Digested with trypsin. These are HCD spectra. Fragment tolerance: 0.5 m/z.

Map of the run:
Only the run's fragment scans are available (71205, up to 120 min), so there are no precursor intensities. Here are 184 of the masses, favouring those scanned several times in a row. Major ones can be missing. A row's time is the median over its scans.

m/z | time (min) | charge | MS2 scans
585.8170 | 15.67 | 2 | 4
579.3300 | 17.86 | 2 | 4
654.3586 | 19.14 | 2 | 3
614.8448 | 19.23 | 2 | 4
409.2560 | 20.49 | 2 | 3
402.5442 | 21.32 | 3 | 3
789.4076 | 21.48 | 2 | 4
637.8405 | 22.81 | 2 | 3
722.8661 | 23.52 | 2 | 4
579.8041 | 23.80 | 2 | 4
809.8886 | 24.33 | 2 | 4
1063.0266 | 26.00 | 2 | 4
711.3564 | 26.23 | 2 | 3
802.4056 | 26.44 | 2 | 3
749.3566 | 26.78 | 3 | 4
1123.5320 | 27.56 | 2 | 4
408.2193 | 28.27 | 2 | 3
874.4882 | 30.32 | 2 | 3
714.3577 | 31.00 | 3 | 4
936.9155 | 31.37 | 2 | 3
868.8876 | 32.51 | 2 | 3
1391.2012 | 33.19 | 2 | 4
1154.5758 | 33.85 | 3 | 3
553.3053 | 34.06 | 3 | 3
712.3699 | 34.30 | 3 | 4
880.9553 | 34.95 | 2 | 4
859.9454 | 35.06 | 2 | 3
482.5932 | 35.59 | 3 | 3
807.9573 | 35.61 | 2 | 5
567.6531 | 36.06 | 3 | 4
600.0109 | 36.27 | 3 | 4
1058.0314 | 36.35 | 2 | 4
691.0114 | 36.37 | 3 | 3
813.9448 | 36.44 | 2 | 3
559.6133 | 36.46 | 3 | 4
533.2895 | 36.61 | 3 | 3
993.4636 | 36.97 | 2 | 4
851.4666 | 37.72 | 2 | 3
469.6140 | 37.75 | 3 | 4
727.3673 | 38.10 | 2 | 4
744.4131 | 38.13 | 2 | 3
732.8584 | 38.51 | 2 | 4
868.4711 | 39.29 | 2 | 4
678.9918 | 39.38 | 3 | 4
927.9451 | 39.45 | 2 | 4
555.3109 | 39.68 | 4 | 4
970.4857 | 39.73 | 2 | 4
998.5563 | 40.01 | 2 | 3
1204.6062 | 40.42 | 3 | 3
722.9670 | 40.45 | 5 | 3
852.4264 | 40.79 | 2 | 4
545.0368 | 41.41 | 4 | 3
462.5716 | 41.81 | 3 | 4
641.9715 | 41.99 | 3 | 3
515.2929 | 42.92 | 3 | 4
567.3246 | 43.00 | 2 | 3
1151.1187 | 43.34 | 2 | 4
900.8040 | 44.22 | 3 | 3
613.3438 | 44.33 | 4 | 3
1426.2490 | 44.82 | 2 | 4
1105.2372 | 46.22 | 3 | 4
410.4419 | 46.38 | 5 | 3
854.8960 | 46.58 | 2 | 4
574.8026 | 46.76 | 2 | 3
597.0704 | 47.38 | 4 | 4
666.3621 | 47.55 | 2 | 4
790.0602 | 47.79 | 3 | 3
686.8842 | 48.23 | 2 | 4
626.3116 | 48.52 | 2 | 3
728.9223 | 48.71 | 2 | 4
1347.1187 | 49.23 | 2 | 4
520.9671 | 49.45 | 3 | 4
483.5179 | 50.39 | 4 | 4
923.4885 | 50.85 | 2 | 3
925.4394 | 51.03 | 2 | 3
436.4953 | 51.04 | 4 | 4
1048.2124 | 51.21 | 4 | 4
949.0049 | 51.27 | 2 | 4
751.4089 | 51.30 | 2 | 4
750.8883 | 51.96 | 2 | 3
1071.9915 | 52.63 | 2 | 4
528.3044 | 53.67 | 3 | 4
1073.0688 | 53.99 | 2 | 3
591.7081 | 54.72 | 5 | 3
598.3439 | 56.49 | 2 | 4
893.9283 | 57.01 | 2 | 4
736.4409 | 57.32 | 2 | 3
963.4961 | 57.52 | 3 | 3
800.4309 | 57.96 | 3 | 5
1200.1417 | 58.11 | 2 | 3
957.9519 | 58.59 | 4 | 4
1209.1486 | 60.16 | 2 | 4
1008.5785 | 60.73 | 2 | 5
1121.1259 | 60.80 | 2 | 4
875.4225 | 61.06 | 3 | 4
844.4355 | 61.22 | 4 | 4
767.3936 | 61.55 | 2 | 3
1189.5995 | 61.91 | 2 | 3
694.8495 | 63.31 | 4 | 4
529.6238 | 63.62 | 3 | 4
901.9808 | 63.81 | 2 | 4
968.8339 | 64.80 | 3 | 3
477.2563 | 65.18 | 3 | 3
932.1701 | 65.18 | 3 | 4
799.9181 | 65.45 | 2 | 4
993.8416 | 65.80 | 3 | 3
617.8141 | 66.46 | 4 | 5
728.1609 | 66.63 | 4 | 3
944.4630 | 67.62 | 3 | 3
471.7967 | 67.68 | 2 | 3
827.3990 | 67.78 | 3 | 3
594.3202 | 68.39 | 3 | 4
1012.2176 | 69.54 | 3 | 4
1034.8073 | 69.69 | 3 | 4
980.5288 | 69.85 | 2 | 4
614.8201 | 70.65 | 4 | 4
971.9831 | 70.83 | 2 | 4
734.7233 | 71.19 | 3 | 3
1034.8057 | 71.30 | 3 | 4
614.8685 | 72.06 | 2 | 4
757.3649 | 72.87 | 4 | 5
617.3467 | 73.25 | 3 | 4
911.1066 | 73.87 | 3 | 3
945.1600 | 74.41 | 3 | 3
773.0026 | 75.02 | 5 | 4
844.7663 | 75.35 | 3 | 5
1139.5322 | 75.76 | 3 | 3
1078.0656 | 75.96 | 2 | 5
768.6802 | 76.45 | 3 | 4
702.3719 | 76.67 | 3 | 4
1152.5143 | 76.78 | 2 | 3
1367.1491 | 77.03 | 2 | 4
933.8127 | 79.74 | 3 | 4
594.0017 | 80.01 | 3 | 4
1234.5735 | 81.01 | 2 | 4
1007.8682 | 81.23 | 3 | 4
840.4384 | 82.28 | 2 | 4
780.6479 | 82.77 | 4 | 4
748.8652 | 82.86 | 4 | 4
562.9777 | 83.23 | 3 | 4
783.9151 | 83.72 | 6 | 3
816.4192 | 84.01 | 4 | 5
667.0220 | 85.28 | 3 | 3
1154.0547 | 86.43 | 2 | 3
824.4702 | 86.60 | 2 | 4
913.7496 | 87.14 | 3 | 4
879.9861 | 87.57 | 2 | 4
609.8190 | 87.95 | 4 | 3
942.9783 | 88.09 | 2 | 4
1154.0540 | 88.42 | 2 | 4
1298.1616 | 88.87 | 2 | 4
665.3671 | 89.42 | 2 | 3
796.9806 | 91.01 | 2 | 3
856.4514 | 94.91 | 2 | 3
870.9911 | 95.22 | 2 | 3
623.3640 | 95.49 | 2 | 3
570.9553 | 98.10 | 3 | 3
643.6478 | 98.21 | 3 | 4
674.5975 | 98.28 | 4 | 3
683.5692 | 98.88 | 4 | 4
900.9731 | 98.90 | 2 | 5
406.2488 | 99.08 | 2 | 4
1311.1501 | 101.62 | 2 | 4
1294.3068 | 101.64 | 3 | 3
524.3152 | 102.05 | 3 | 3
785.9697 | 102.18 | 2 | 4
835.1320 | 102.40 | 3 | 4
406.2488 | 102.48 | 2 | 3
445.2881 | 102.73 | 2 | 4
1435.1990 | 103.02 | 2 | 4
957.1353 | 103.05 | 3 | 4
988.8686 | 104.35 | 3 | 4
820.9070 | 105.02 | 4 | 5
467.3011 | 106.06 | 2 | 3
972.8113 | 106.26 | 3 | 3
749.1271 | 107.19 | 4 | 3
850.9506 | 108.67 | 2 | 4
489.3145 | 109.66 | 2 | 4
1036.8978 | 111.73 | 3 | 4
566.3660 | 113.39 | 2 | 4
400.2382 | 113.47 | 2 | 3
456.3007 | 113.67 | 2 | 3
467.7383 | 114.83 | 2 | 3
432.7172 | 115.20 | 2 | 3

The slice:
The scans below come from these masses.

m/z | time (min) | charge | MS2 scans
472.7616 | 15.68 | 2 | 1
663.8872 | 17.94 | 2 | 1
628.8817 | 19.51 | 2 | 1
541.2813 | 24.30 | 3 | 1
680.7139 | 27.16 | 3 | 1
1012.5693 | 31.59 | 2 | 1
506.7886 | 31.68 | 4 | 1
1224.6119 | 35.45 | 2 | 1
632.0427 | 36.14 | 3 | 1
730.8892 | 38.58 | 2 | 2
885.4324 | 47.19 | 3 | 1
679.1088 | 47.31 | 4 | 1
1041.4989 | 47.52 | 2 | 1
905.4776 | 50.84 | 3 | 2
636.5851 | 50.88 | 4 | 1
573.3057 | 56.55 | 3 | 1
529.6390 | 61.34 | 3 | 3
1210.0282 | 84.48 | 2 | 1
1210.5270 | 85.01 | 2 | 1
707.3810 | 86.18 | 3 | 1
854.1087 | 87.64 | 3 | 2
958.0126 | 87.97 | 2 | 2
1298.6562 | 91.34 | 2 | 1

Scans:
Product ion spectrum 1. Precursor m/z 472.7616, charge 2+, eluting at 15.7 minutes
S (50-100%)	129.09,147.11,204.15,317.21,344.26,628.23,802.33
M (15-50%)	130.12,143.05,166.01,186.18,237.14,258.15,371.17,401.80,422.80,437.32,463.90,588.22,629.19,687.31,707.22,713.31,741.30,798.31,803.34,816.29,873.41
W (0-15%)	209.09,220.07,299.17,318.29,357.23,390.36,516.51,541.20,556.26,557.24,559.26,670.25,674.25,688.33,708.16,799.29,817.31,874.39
Proposed peptides:
* AADVRDIGK (99%)
Annotated peaks: 628.23 b6, 344.26 y6++, 802.33 y7, 204.15 y2, 317.21 y3, 129.09 y1-H2O, 147.11 y1, 437.32 y8++, 798.31 b8, 143.05 b2, 687.31 y6, 401.80 y7++, 371.17 b7++, 629.19 b6 isotope, 741.30 b7, 803.34 y7 isotope, 258.15 b3, 873.41 y8, 588.22 y5, 463.90 p-H2O++, 713.31 a7, 799.29 b8 isotope, 688.33 y6 isotope, 357.23 b4, 299.17 y3-H2O, 874.39 y8 isotope

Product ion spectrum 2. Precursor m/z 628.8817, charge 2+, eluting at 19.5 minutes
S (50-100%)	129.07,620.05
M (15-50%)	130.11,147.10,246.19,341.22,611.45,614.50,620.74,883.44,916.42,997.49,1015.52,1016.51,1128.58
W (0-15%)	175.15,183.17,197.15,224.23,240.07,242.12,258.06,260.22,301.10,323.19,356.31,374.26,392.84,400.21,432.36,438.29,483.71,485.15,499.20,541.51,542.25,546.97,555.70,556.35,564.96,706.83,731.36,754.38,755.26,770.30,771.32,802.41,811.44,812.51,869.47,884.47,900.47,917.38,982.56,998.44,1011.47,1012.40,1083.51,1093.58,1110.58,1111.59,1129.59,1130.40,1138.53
Proposed peptides:
* KLVNADIEKVK (95%)
Annotated peaks: 129.07 y1-H2O, 620.05 p-H2O++, 1015.52 y9, 147.10 y1, 916.42 y8, 1128.58 y10, 1016.51 y9 isotope, 883.44 b8, 246.19 y2, 997.49 y9-H2O, 341.22 b3, 1129.59 y10 isotope, 242.12 b2, 564.96 y10++, 1011.47 b9, 1110.58 b10, 917.38 y8 isotope, 374.26 y3, 323.19 b3-H2O, 802.41 y7, 731.36 y6, 754.38 b7, 1012.40 b9 isotope, 998.44 y9-H2O isotope, 884.47 b8 isotope, 499.20 y9-H2O++, 224.23 b2-H2O, 438.29 b4-NH3, 356.31 y3-H2O, 1093.58 b10-NH3

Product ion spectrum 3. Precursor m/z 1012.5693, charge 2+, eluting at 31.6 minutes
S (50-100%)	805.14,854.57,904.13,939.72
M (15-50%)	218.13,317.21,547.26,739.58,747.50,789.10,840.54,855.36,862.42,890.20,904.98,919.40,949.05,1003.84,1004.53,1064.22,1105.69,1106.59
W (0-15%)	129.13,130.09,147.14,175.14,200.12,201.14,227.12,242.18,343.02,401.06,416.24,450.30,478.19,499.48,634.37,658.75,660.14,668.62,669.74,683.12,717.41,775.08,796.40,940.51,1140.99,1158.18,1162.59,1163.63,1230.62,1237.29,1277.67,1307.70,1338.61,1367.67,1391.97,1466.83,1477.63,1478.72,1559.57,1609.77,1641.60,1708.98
Proposed peptides:
* AGIVHRLDKDTTGLMVVAK (99%)
Annotated peaks: 854.57 b16++, 904.13 b17++, 805.14 b15++, 939.72 b18++ or y17-H2O++, 862.42 b8, 1003.84 p-H2O++, 739.58 b14++, 317.21 y3, 1004.53 p-NH3++, 919.40 y9, 218.13 y2, 547.26 y5, 1105.69 b10, 747.50 b7, 1162.59 y11, 717.41 y7, 1163.63 y11 isotope, 416.24 y4, 634.37 b6, 129.13 b2 or y1-H2O, 147.14 y1, 242.18 b3, 201.14 y2-NH3, 1478.72 b14 isotope, 478.19 b5, 1277.67 y12, 1477.63 b14, 200.12 y2-H2O, 450.30 a5, 1307.70 b12

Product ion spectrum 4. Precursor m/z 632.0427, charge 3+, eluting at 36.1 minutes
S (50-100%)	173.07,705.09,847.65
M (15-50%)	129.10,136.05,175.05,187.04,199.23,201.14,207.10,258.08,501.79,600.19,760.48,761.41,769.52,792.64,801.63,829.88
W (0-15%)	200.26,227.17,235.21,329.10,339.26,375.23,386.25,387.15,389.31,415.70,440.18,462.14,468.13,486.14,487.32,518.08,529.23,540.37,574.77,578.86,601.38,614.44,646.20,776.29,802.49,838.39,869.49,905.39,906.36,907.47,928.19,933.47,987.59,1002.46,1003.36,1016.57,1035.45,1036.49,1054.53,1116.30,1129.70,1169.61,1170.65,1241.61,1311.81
Proposed peptides:
* ISREPVFQPEKPIILK (90%)
Annotated peaks: 847.65 y14++, 705.09 y12++ or b12++, 173.07 a2, 760.48 y13-H2O++, 129.10 y1-H2O, 201.14 b2, 187.04 y3++, 769.52 y13++, 1036.49 b9-H2O, 1054.53 b9, 329.10 a3, 339.26 b3-H2O

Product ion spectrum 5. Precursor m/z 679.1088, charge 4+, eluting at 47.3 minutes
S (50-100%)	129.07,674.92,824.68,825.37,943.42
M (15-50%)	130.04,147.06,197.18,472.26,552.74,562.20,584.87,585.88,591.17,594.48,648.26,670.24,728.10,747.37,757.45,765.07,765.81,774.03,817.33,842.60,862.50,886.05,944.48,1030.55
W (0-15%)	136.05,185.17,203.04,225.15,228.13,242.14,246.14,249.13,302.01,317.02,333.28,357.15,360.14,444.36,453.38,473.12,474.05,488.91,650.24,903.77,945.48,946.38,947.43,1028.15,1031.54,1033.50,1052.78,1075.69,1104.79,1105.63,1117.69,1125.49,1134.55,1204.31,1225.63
Proposed peptides:
* KISN[+0.9840]GEGVERVFQTHSPVVDSISVK (90%)
Annotated peaks: 129.07 y1-H2O, 674.92 p-H2O++++, 943.42 y9, 824.68 y23+++, 862.50 y24+++, 765.07 b14-H2O++, 472.26 y9++, 944.48 y9 isotope, 591.17 b16+++, 774.03 b14++, 842.60 b15++, 886.05 b16++, 757.45 y21+++, 562.20 b15+++, 1030.55 y10, 747.37 y7, 670.24 b7-NH3, 147.06 y1, 648.26 y6, 1031.54 y10 isotope, 242.14 b2, 333.28 y3, 228.13 y2-H2O, 246.14 y2, 1134.55 b21++, 225.15 b2-NH3, 444.36 b4, 1225.63 b23-H2O++, 1125.49 b21-H2O++

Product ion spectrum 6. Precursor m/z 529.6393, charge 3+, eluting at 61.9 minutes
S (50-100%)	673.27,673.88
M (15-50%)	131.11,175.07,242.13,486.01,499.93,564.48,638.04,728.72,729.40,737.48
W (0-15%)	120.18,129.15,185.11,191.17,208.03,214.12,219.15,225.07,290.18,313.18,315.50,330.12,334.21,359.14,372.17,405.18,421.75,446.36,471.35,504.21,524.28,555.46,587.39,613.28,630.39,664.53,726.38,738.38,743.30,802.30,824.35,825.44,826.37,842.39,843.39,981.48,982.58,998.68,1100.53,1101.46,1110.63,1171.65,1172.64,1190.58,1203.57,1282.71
Proposed peptides:
* LQAFEGVVIAIRN[+0.9840]R (99%)
Annotated peaks: 673.27 y12++, 638.04 y11++, 499.93 y9++, 242.13 b2, 564.48 y10++, 737.48 y13++, 728.72 y13-H2O++ or y13-NH3++, 175.07 y1, 486.01 y13-H2O+++, 225.07 b2-NH3, 313.18 b3, 825.44 y7-NH3, 613.28 y5-NH3, 421.75 y7++, 214.12 a2, 842.39 y7, 726.38 y6-NH3, 743.30 y6, 120.18 imm. F, 290.18 y2, 555.46 y10-H2O++, 630.39 y5, 664.53 y12-H2O++, 471.35 y8++, 372.17 y6++, 446.36 y3, 843.39 y7 isotope, 998.68 y9

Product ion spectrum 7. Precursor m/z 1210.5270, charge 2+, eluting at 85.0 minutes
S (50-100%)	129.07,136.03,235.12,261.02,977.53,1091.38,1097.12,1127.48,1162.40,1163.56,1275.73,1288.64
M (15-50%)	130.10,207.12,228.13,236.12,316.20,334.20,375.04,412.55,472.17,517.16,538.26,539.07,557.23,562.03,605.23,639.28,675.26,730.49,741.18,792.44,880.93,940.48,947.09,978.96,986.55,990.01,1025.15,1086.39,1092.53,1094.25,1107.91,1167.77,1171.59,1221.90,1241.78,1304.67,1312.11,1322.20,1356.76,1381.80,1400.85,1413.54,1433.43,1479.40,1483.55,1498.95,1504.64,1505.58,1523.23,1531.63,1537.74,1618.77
Proposed peptides:
* YAMGDYTLDNLAN[+0.9840]GEWREATE (70%)
* YAMGDYTLDN[+0.9840]LANGEWREATE (15%)
* YAMGDYTLDNLANGEWREATE as its M+1 isotope (10%)
Annotated peaks (first sequence): 235.12 b2, 977.53 y8, 1163.56 y10, 605.23 y5, 1618.77 y14, 1505.58 y13, 207.12 a2, 538.26 b5

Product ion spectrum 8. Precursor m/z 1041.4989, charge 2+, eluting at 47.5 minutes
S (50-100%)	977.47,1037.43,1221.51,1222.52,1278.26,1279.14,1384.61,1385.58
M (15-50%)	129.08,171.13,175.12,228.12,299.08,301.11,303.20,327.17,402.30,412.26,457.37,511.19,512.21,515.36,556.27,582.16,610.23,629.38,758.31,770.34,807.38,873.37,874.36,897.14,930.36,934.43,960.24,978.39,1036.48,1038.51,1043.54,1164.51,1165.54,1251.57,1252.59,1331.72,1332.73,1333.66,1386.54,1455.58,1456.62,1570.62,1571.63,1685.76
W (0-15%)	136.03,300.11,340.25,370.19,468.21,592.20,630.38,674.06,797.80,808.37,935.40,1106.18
Proposed peptides:
* VAVGANDAYGQYDENLVQR (99%)
Annotated peaks: 1221.51 y10, 1222.52 y10 isotope, 1384.61 y11, 1385.58 y11 isotope, 1036.48 y8, 303.20 y2, 1455.58 y12, 175.12 y1, 873.37 y7, 402.30 y3, 171.13 b2, 758.31 y6, 1164.51 y9, 1456.62 y12 isotope, 629.38 y5, 1571.63 y13 isotope, 1165.54 y9 isotope, 1570.62 y13, 512.21 b6, 327.17 b4, 515.36 y4, 610.23 b7-NH3, 370.19 a5, 136.03 imm. Y

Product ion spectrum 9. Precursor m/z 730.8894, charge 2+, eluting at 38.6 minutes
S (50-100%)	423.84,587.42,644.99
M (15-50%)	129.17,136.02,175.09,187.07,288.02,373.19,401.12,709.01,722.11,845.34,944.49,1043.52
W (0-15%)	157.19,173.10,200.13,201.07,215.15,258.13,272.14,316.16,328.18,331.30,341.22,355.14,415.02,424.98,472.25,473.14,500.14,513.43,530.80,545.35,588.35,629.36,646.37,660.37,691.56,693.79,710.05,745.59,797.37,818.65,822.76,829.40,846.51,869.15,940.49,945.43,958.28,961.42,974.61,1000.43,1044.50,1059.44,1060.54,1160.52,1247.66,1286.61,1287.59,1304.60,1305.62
Proposed peptides:
* GDDIVDTVTLTRR (99%)
Annotated peaks: 423.84 y7++, 644.99 y11++, 587.42 y10++, 175.09 y1, 722.11 p-H2O++, 288.02 b3, 944.49 y8-NH3, 401.12 b4, 373.19 y6++ or a4, 1043.52 y9-NH3, 829.40 y7-NH3, 961.42 y8, 629.36 y5-NH3, 646.37 y5, 1060.54 y9, 545.35 y4, 1286.61 b12, 500.14 b5, 530.80 y9++, 745.59 y6, 173.10 b2, 472.25 a5, 945.43 y8-NH3 isotope, 797.37 b8-H2O, 1044.50 y9-NH3 isotope, 1287.59 b12 isotope, 331.30 y2

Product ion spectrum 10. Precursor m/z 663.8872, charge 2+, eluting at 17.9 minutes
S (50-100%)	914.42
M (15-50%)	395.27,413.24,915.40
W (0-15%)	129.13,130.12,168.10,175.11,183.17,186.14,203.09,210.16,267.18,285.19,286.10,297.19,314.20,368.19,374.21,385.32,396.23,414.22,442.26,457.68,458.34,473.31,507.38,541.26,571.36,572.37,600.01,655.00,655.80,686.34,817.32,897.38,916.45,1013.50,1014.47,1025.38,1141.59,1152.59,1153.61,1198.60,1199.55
Proposed peptides:
* KGKVPMNVVAQR (99%)
Annotated peaks: 914.42 y8, 915.40 y8 isotope, 395.27 b4-H2O, 413.24 b4, 1013.50 y9, 314.20 b3, 385.32 a4, 285.19 y2-H2O, 186.14 b2, 600.01 y11++, 655.00 p-H2O++, 1014.47 y9 isotope, 1198.60 y11, 571.36 y10++, 414.22 b4 isotope, 175.11 y1, 457.68 y8++, 1199.55 y11 isotope, 817.32 y7, 473.31 y4, 686.34 y6, 374.21 y3, 297.19 b3-NH3, 168.10 b2-H2O, 1152.59 b11

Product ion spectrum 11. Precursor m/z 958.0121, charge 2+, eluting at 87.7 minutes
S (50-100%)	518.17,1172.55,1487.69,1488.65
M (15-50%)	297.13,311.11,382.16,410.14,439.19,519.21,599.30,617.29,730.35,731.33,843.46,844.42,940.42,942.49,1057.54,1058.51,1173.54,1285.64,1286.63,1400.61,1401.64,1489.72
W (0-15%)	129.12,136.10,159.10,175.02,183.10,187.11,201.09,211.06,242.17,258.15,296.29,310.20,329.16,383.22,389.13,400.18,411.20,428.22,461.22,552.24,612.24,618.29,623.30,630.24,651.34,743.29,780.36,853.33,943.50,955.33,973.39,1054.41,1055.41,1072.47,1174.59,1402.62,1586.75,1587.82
Proposed peptides:
* AGLSVSDIDDVILVGGQTR (99%)
Annotated peaks: 518.17 y5, 1488.65 y14 isotope, 1487.69 y14, 1172.55 y11, 617.29 y6, 730.35 y7, 1173.54 y11 isotope, 843.46 y8, 599.30 y6-H2O, 311.11 b4-H2O, 731.33 y7 isotope, 1400.61 y13, 1285.64 y12, 844.42 y8 isotope, 1401.64 y13 isotope, 1057.54 y10, 519.21 y5 isotope, 410.14 b5-H2O, 942.49 y9, 1286.63 y12 isotope, 1058.51 y10 isotope, 943.50 y9 isotope, 242.17 b3, 329.16 b4, 618.29 y6 isotope, 461.22 y4, 612.24 b7-H2O, 400.18 a5, 630.24 b7, 129.12 b2, 258.15 y2-H2O, 1586.75 y15, 428.22 b5, 1055.41 b11-NH3, 175.02 y1, 1072.47 b11, 955.33 b10-H2O, 973.39 b10, 411.20 b5-H2O isotope, 1054.41 b11-H2O, 743.29 b8

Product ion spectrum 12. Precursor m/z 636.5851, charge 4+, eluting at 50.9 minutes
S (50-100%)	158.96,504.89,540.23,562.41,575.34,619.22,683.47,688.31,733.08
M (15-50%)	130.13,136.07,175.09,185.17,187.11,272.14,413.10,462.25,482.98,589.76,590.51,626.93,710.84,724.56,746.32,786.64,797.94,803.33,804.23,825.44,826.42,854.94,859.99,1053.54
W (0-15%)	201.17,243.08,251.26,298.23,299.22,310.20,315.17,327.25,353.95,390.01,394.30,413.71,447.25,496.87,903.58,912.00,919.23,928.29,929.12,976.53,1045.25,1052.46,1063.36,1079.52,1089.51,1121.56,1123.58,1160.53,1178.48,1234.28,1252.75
Proposed peptides:
* ADWQVRHDAVLEAGGLHIIGTER (99%)
Annotated peaks: 575.34 y5, 540.23 b9++, 683.47 y13++, 158.96 imm. W, 688.31 y6, 504.89 b8++, 562.41 y11++, 733.08 y14++, 626.93 y12++, 825.44 y7, 589.76 b10++, 462.25 y4, 710.84 b12++, 786.64 y21+++, 803.33 b15++, 859.99 b16++, 746.32 b13++, 187.11 b2, 175.09 y1, 826.42 y7 isotope, 447.25 b7++, 413.71 y7++, 1052.46 y10, 1123.58 y11, 1178.48 b10, 1079.52 b9, 928.29 b17++, 251.26 b4++, 1252.75 y12, 1160.53 b10-H2O

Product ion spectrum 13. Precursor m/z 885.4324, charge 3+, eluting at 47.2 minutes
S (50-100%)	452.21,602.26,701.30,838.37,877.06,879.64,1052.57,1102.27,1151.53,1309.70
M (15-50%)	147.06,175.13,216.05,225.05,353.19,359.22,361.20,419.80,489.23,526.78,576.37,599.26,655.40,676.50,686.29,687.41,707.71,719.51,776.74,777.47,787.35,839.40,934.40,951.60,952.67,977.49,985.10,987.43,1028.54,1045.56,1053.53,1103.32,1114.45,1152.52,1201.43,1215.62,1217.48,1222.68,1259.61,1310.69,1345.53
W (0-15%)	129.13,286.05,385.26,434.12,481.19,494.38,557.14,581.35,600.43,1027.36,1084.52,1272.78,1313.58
Proposed peptides:
* HSQVFSTAEDN[+0.9840]QSAVTIHVLQGER (75%)
* HSQVFSTAEDNQ[+0.9840]SAVTIHVLQGER (20%)
Annotated peaks (first sequence): 838.37 y7, 879.64 p-H2O+++, 1102.27 y20++, 1052.57 y9, 1151.53 y10 or y21++, 701.30 y6, 452.21 b4, 602.26 y5, 1309.70 y12, 599.26 b5, 839.40 y7 isotope, 225.05 b2, 1028.54 y19++, 987.43 b9, 1053.53 y9 isotope, 419.80 y7++, 655.40 y12++, 951.60 y8, 353.19 b3, 361.20 y3, 719.51 y13++, 787.35 b7, 1259.61 y23++, 1310.69 y12 isotope, 526.78 y9++, 977.49 b18++, 776.74 y14++, 175.13 y1, 1222.68 y11, 489.23 y4, 1217.48 b11, 952.67 y8 isotope, 934.40 y17++, 686.29 b6, 985.10 y18++, 576.37 y10++, 1215.62 y22++, 1345.53 b12, 600.43 b5 isotope, 1027.36 b19++, 581.35 b5-H2O, 1084.52 b10-H2O, 286.05 y2-H2O, 434.12 b4-H2O, 494.38 b9++

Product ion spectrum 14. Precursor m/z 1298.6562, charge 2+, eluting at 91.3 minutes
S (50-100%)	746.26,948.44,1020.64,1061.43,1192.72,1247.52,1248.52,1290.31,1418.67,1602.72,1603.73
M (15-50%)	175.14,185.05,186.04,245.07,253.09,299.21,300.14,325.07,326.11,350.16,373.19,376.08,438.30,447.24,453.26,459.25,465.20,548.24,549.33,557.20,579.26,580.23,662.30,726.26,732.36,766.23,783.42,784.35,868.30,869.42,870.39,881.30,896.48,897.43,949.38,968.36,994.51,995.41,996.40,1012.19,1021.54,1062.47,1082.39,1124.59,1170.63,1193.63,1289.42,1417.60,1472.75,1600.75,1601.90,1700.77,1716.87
Proposed peptides:
* AIN[+0.9840]EQPLNLGQGIWLSDSAEGNLR (65%)
* AINEQ[+0.9840]PLNLGQGIWLSDSAEGNLR (25%)
Annotated peaks (first sequence): 1247.52 y11, 948.44 y9, 1602.72 y15, 1020.64 y19++, 1061.43 y10, 746.26 y7, 1603.73 y15 isotope, 1417.60 y13, 459.25 y4, 1062.47 y10 isotope, 949.38 y9 isotope, 994.51 b9, 300.14 b3, 1289.42 p-H2O++, 557.20 b5, 175.14 y1, 881.30 b8, 185.05 b2

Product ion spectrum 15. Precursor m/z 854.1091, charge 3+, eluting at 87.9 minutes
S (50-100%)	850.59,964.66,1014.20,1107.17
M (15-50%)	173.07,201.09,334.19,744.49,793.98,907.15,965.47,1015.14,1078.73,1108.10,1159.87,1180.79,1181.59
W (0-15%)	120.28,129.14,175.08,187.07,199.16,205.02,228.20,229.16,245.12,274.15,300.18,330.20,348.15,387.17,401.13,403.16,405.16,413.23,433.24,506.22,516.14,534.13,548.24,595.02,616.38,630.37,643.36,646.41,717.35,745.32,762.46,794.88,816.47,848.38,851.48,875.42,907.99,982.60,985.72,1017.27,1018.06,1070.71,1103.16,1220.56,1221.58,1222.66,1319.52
Proposed peptides:
* AEFGEVDILVNNAGITRDNLLMR (99%)
Annotated peaks: 964.66 y17++, 1014.20 y18++, 850.59 y15++, 1107.17 y20++, 1180.79 y21++, 793.98 y14++, 907.15 y16++, 201.09 b2, 744.49 y13++, 173.07 a2, 1078.73 y19++, 175.08 y1, 646.41 y5, 534.13 b5, 405.16 b4, 348.15 b3, 506.22 a5, 630.37 y11++, 516.14 b5-H2O, 330.20 b3-H2O, 387.17 b4-H2O, 401.13 y3-H2O

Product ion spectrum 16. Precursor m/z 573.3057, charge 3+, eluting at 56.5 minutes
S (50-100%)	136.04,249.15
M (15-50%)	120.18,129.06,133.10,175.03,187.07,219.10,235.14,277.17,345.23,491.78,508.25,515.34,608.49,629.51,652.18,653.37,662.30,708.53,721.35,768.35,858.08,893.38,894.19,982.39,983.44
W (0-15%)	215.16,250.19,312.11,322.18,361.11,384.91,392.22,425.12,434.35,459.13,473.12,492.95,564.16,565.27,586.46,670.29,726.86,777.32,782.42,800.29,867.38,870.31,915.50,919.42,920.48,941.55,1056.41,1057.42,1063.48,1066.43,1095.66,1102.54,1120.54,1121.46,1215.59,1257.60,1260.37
Proposed peptides:
* LYAIHGTNAN[+0.9840]FGIGLR (99%)
Annotated peaks: 249.15 a2, 136.04 imm. Y, 515.34 y5, 629.51 y12++, 120.18 imm. F, 721.35 y14++, 175.03 y1, 662.30 y6, 345.23 y3, 277.17 b2, 425.12 y8++, 777.32 y7, 1120.54 y11, 870.31 b8, 1056.41 b10, 941.55 b9, 1057.42 b10 isotope, 1257.60 y12, 1063.48 y10, 1121.46 y11 isotope, 1102.54 y11-H2O, 1260.37 b12

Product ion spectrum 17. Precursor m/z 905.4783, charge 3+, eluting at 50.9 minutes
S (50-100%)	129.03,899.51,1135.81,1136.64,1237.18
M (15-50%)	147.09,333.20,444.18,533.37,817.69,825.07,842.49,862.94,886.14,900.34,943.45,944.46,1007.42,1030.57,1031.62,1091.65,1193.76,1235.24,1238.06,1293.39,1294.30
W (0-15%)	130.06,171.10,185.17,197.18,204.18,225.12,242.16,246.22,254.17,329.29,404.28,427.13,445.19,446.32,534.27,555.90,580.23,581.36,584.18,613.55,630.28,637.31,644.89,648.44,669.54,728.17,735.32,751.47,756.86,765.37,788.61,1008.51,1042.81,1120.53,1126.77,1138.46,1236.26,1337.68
Proposed peptides:
* KISN[+0.9840]GEGVERVFQTHSPVVDSISVK as its M+1 isotope (90%)
Annotated peaks: 129.03 y1-H2O, 1135.81 y21++, 899.51 p-H2O+++, 444.18 b4, 886.14 b16++, 825.07 y23+++, 943.45 y9, 842.49 b15++, 533.37 y5, 1293.39 y24++, 147.09 y1, 1030.57 y10, 333.20 y3, 756.86 b21+++, 1042.81 y19++, 1126.77 y21-H2O++, 246.22 y2, 242.16 b2, 648.44 y6, 765.37 b14-NH3++ or b14-H2O++, 445.19 b4 isotope, 584.18 y11++, 225.12 b2-NH3, 329.29 b3, 427.13 b4-NH3, 534.27 y5 isotope

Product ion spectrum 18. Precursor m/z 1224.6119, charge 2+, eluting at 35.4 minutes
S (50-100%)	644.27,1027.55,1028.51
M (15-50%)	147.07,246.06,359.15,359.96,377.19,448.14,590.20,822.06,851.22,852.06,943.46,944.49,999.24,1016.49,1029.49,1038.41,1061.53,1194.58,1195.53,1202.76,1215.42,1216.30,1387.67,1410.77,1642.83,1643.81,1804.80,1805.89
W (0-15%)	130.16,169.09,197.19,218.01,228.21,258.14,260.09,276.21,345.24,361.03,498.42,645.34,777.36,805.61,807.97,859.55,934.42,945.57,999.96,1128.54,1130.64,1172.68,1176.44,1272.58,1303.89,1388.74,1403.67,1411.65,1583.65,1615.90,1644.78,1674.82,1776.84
Proposed peptides:
* TSAVVEETREAVDTTSQPVATEK (99%)
Annotated peaks: 644.27 y6, 943.46 y9-NH3, 359.15 b4, 944.49 y9-NH3 isotope, 1387.67 b13, 1215.42 p-H2O++, 448.14 y4, 1061.53 y10, 1804.80 b17, 377.19 y3, 147.07 y1, 1805.89 b17 isotope, 1272.58 b12, 1388.74 b13 isotope, 859.55 y8, 1176.44 y11, 276.21 y2, 1130.64 y21++, 260.09 b3, 645.34 y6 isotope, 1776.84 a17, 258.14 y2-H2O

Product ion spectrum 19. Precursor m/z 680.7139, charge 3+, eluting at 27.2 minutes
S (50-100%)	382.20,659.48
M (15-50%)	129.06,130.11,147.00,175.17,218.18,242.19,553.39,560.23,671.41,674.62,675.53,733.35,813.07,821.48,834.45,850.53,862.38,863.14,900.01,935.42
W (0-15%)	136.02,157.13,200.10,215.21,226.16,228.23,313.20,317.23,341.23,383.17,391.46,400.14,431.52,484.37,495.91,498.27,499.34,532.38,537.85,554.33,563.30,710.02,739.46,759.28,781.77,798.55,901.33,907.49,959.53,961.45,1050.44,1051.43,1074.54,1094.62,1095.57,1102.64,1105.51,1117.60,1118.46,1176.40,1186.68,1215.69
Compared with scan 3, this peptide measures about 16.00 Da heavier. The peaks in common include that scan's b3, b10, b14++, y1, y2 and y3. Moved by the same mass, divided by the ion's charge: that scan's b15++ to 813.07, y5 to 563.30, y7 to 733.35, y9 to 935.42.
Proposed peptides:
* AGIVHRLDKDTTGLM[+15.9949]VVAK (99%)
Annotated peaks: 129.06 b2, 850.53 y15++, 862.38 b8 or b16++, 147.00 y1, 553.39 b10++, 813.07 b15++, 900.01 y16++, 242.19 b3, 218.18 y2, 733.35 y7, 834.45 y8, 935.42 y9, 317.23 y3, 495.91 b9++, 341.23 b4, 1050.44 y10, 563.30 y5, 781.77 y14++, 200.10 y2-H2O, 739.46 b14++, 313.20 a4, 1105.51 b10, 1051.43 y10 isotope

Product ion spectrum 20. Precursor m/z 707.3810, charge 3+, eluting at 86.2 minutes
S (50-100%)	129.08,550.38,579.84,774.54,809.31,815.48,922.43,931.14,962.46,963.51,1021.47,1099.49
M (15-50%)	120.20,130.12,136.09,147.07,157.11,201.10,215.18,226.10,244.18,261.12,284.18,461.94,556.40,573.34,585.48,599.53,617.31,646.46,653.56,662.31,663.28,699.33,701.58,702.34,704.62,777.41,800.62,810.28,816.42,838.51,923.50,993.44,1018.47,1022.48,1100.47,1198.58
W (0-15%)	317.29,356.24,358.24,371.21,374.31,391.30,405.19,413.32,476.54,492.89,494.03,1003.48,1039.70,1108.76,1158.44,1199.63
Proposed peptides:
* RFTGAEFIVHFLEQQGIK (99%)
Annotated peaks: 1021.47 b9, 962.46 y8, 809.31 b7, 129.08 a1 or y1-H2O, 922.43 b8, 579.84 b10++, 550.38 y9++, 774.54 b13++, 931.14 b16++, 1099.49 y9, 815.48 y7, 963.51 y8 isotope, 653.56 b11++, 1022.48 b9 isotope, 147.07 y1, 662.31 b6, 701.58 p-H2O+++, 810.28 b7 isotope, 923.50 b8 isotope, 838.51 b14++, 702.34 y6, 816.42 y7 isotope, 1100.47 y9 isotope, 1198.58 y10, 461.94 b8++, 663.28 b6 isotope, 573.34 y5, 1003.48 b9-H2O, 317.29 y3, 405.19 b3, 1199.63 y10 isotope, 1158.44 b10

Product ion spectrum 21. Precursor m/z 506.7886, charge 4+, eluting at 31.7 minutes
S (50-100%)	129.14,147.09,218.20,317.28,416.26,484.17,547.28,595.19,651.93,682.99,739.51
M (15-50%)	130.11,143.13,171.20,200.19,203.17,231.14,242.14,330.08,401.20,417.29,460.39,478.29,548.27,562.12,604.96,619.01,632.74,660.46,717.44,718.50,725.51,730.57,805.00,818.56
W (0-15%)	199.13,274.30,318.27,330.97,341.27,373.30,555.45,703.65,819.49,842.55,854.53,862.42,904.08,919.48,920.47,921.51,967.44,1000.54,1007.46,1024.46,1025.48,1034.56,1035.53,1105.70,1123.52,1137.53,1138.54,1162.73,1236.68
Same neutral mass as scan 3, at another charge and at about the same time. Recurring here: scan 3's y1, y2, y3, y4, y5, y7, y9 and y11.
Proposed peptides:
* AGIVHRLDKDTTGLMVVAK (99%)
Annotated peaks: 547.28 y5, 651.93 y18+++, 416.26 y4, 218.20 y2, 595.19 y16+++ or b11-H2O++, 317.28 y3, 739.51 b14++, 147.09 y1, 129.14 b2, 682.99 b13++, 717.44 y7, 805.00 b15++, 562.12 y15+++, 242.14 b3, 632.74 y17+++, 548.27 y5 isotope, 660.46 y6, 171.20 b4++, 818.56 y8, 460.39 y9++, 718.50 y7 isotope, 478.29 b5, 200.19 y2-H2O, 417.29 y4 isotope, 862.42 b8, 854.53 b16++, 842.55 y15++, 819.49 y8 isotope, 274.30 y5++, 919.48 y9, 341.27 b4, 1034.56 y10, 920.47 y9 isotope, 904.08 b17++, 1105.70 b10, 1035.53 y10 isotope, 1162.73 y11

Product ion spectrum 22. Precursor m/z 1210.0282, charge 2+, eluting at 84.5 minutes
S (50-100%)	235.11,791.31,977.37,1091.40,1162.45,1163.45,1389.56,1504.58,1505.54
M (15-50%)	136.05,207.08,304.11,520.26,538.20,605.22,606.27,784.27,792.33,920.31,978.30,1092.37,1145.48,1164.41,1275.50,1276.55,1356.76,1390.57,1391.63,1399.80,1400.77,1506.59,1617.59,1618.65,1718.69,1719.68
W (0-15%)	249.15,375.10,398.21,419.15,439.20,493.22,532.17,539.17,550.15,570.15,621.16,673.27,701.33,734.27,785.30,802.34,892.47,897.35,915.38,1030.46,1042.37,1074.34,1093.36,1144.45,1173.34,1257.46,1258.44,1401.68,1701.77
Proposed peptides:
* YAMGDYTLDNLANGEWREATE (99%)
Annotated peaks: 1162.45 y10, 1091.40 y9, 1163.45 y10 isotope, 977.37 y8, 1504.58 y13, 235.11 b2, 1505.54 y13 isotope, 791.31 y6, 1389.56 y12, 605.22 y5, 1092.37 y9 isotope, 1390.57 y12 isotope, 1275.50 y11, 978.30 y8 isotope, 1617.59 y14, 538.20 b5, 1618.65 y14 isotope, 207.08 a2, 1276.55 y11 isotope, 1719.68 y15 isotope, 792.33 y6 isotope, 1145.48 y10-NH3, 1718.69 y15, 920.31 y7, 784.27 b7-H2O, 606.27 y5 isotope, 520.26 b5-H2O, 673.27 a6, 701.33 b6, 1257.46 b11, 1258.44 b11 isotope, 802.34 b7, 915.38 b8, 249.15 y2, 1030.46 b9, 539.17 b5 isotope, 1144.45 b10 or y10-H2O, 1074.34 y9-NH3, 897.35 b8-H2O, 785.30 b7-H2O isotope, 1701.77 y15-NH3

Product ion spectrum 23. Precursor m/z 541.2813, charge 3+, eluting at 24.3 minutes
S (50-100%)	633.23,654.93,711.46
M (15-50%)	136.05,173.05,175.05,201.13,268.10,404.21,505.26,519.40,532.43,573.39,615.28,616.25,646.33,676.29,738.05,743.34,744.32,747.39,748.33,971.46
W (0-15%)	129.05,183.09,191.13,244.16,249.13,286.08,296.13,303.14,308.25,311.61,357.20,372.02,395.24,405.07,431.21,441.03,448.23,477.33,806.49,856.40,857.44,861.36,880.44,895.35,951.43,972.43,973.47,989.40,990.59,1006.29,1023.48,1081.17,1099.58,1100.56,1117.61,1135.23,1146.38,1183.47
Proposed peptides:
* EAIYRQLDQTTQR (99%)
Annotated peaks: 654.93 y10++, 711.46 y11++, 633.23 y5 or b5, 505.26 y4, 743.34 b6-H2O, 136.05 imm. Y, 748.33 y6, 573.39 y9++, 404.21 y3, 173.05 a2, 615.28 b5-H2O or y5-H2O, 175.05 y1, 201.13 b2, 971.46 b8-H2O or y8-H2O, 747.39 y12++, 738.05 y12-H2O++, 744.32 b6-H2O isotope, 303.14 y2, 183.09 b2-H2O, 405.07 y3 isotope, 296.13 b3-H2O, 856.40 b7-H2O, 477.33 b4, 286.08 y2-NH3 or a3, 431.21 y7++, 861.36 y7, 1099.58 b9-H2O, 1100.56 b9-H2O isotope, 1117.61 b9

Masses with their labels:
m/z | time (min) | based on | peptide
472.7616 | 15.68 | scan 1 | AADVRDIGK
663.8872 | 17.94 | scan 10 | KGKVPMNVVAQR
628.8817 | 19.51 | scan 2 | KLVNADIEKVK
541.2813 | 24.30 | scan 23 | EAIYRQLDQTTQR
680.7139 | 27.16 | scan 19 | AGIVHRLDKDTTGLM[+15.9949]VVAK
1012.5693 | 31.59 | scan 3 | AGIVHRLDKDTTGLMVVAK
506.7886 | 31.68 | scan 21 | AGIVHRLDKDTTGLMVVAK
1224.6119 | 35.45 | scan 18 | TSAVVEETREAVDTTSQPVATEK
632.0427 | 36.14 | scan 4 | ISREPVFQPEKPIILK
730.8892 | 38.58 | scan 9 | GDDIVDTVTLTRR
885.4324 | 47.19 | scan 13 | HSQVFSTAEDN[+0.9840]QSAVTIHVLQGER (site uncertain)
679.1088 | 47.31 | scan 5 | KISN[+0.9840]GEGVERVFQTHSPVVDSISVK
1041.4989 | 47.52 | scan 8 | VAVGANDAYGQYDENLVQR
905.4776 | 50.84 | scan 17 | KISN[+0.9840]GEGVERVFQTHSPVVDSISVK as its M+1 isotope
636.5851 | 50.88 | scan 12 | ADWQVRHDAVLEAGGLHIIGTER
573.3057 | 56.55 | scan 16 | LYAIHGTNAN[+0.9840]FGIGLR
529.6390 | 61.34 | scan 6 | LQAFEGVVIAIRN[+0.9840]R
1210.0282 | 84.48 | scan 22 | YAMGDYTLDNLANGEWREATE
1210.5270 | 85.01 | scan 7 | YAMGDYTLDNLAN[+0.9840]GEWREATE (modification uncertain)
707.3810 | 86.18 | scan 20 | RFTGAEFIVHFLEQQGIK
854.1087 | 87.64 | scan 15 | AEFGEVDILVNNAGITRDNLLMR
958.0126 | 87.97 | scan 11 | AGLSVSDIDDVILVGGQTR
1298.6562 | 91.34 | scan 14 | AIN[+0.9840]EQPLNLGQGIWLSDSAEGNLR (site uncertain)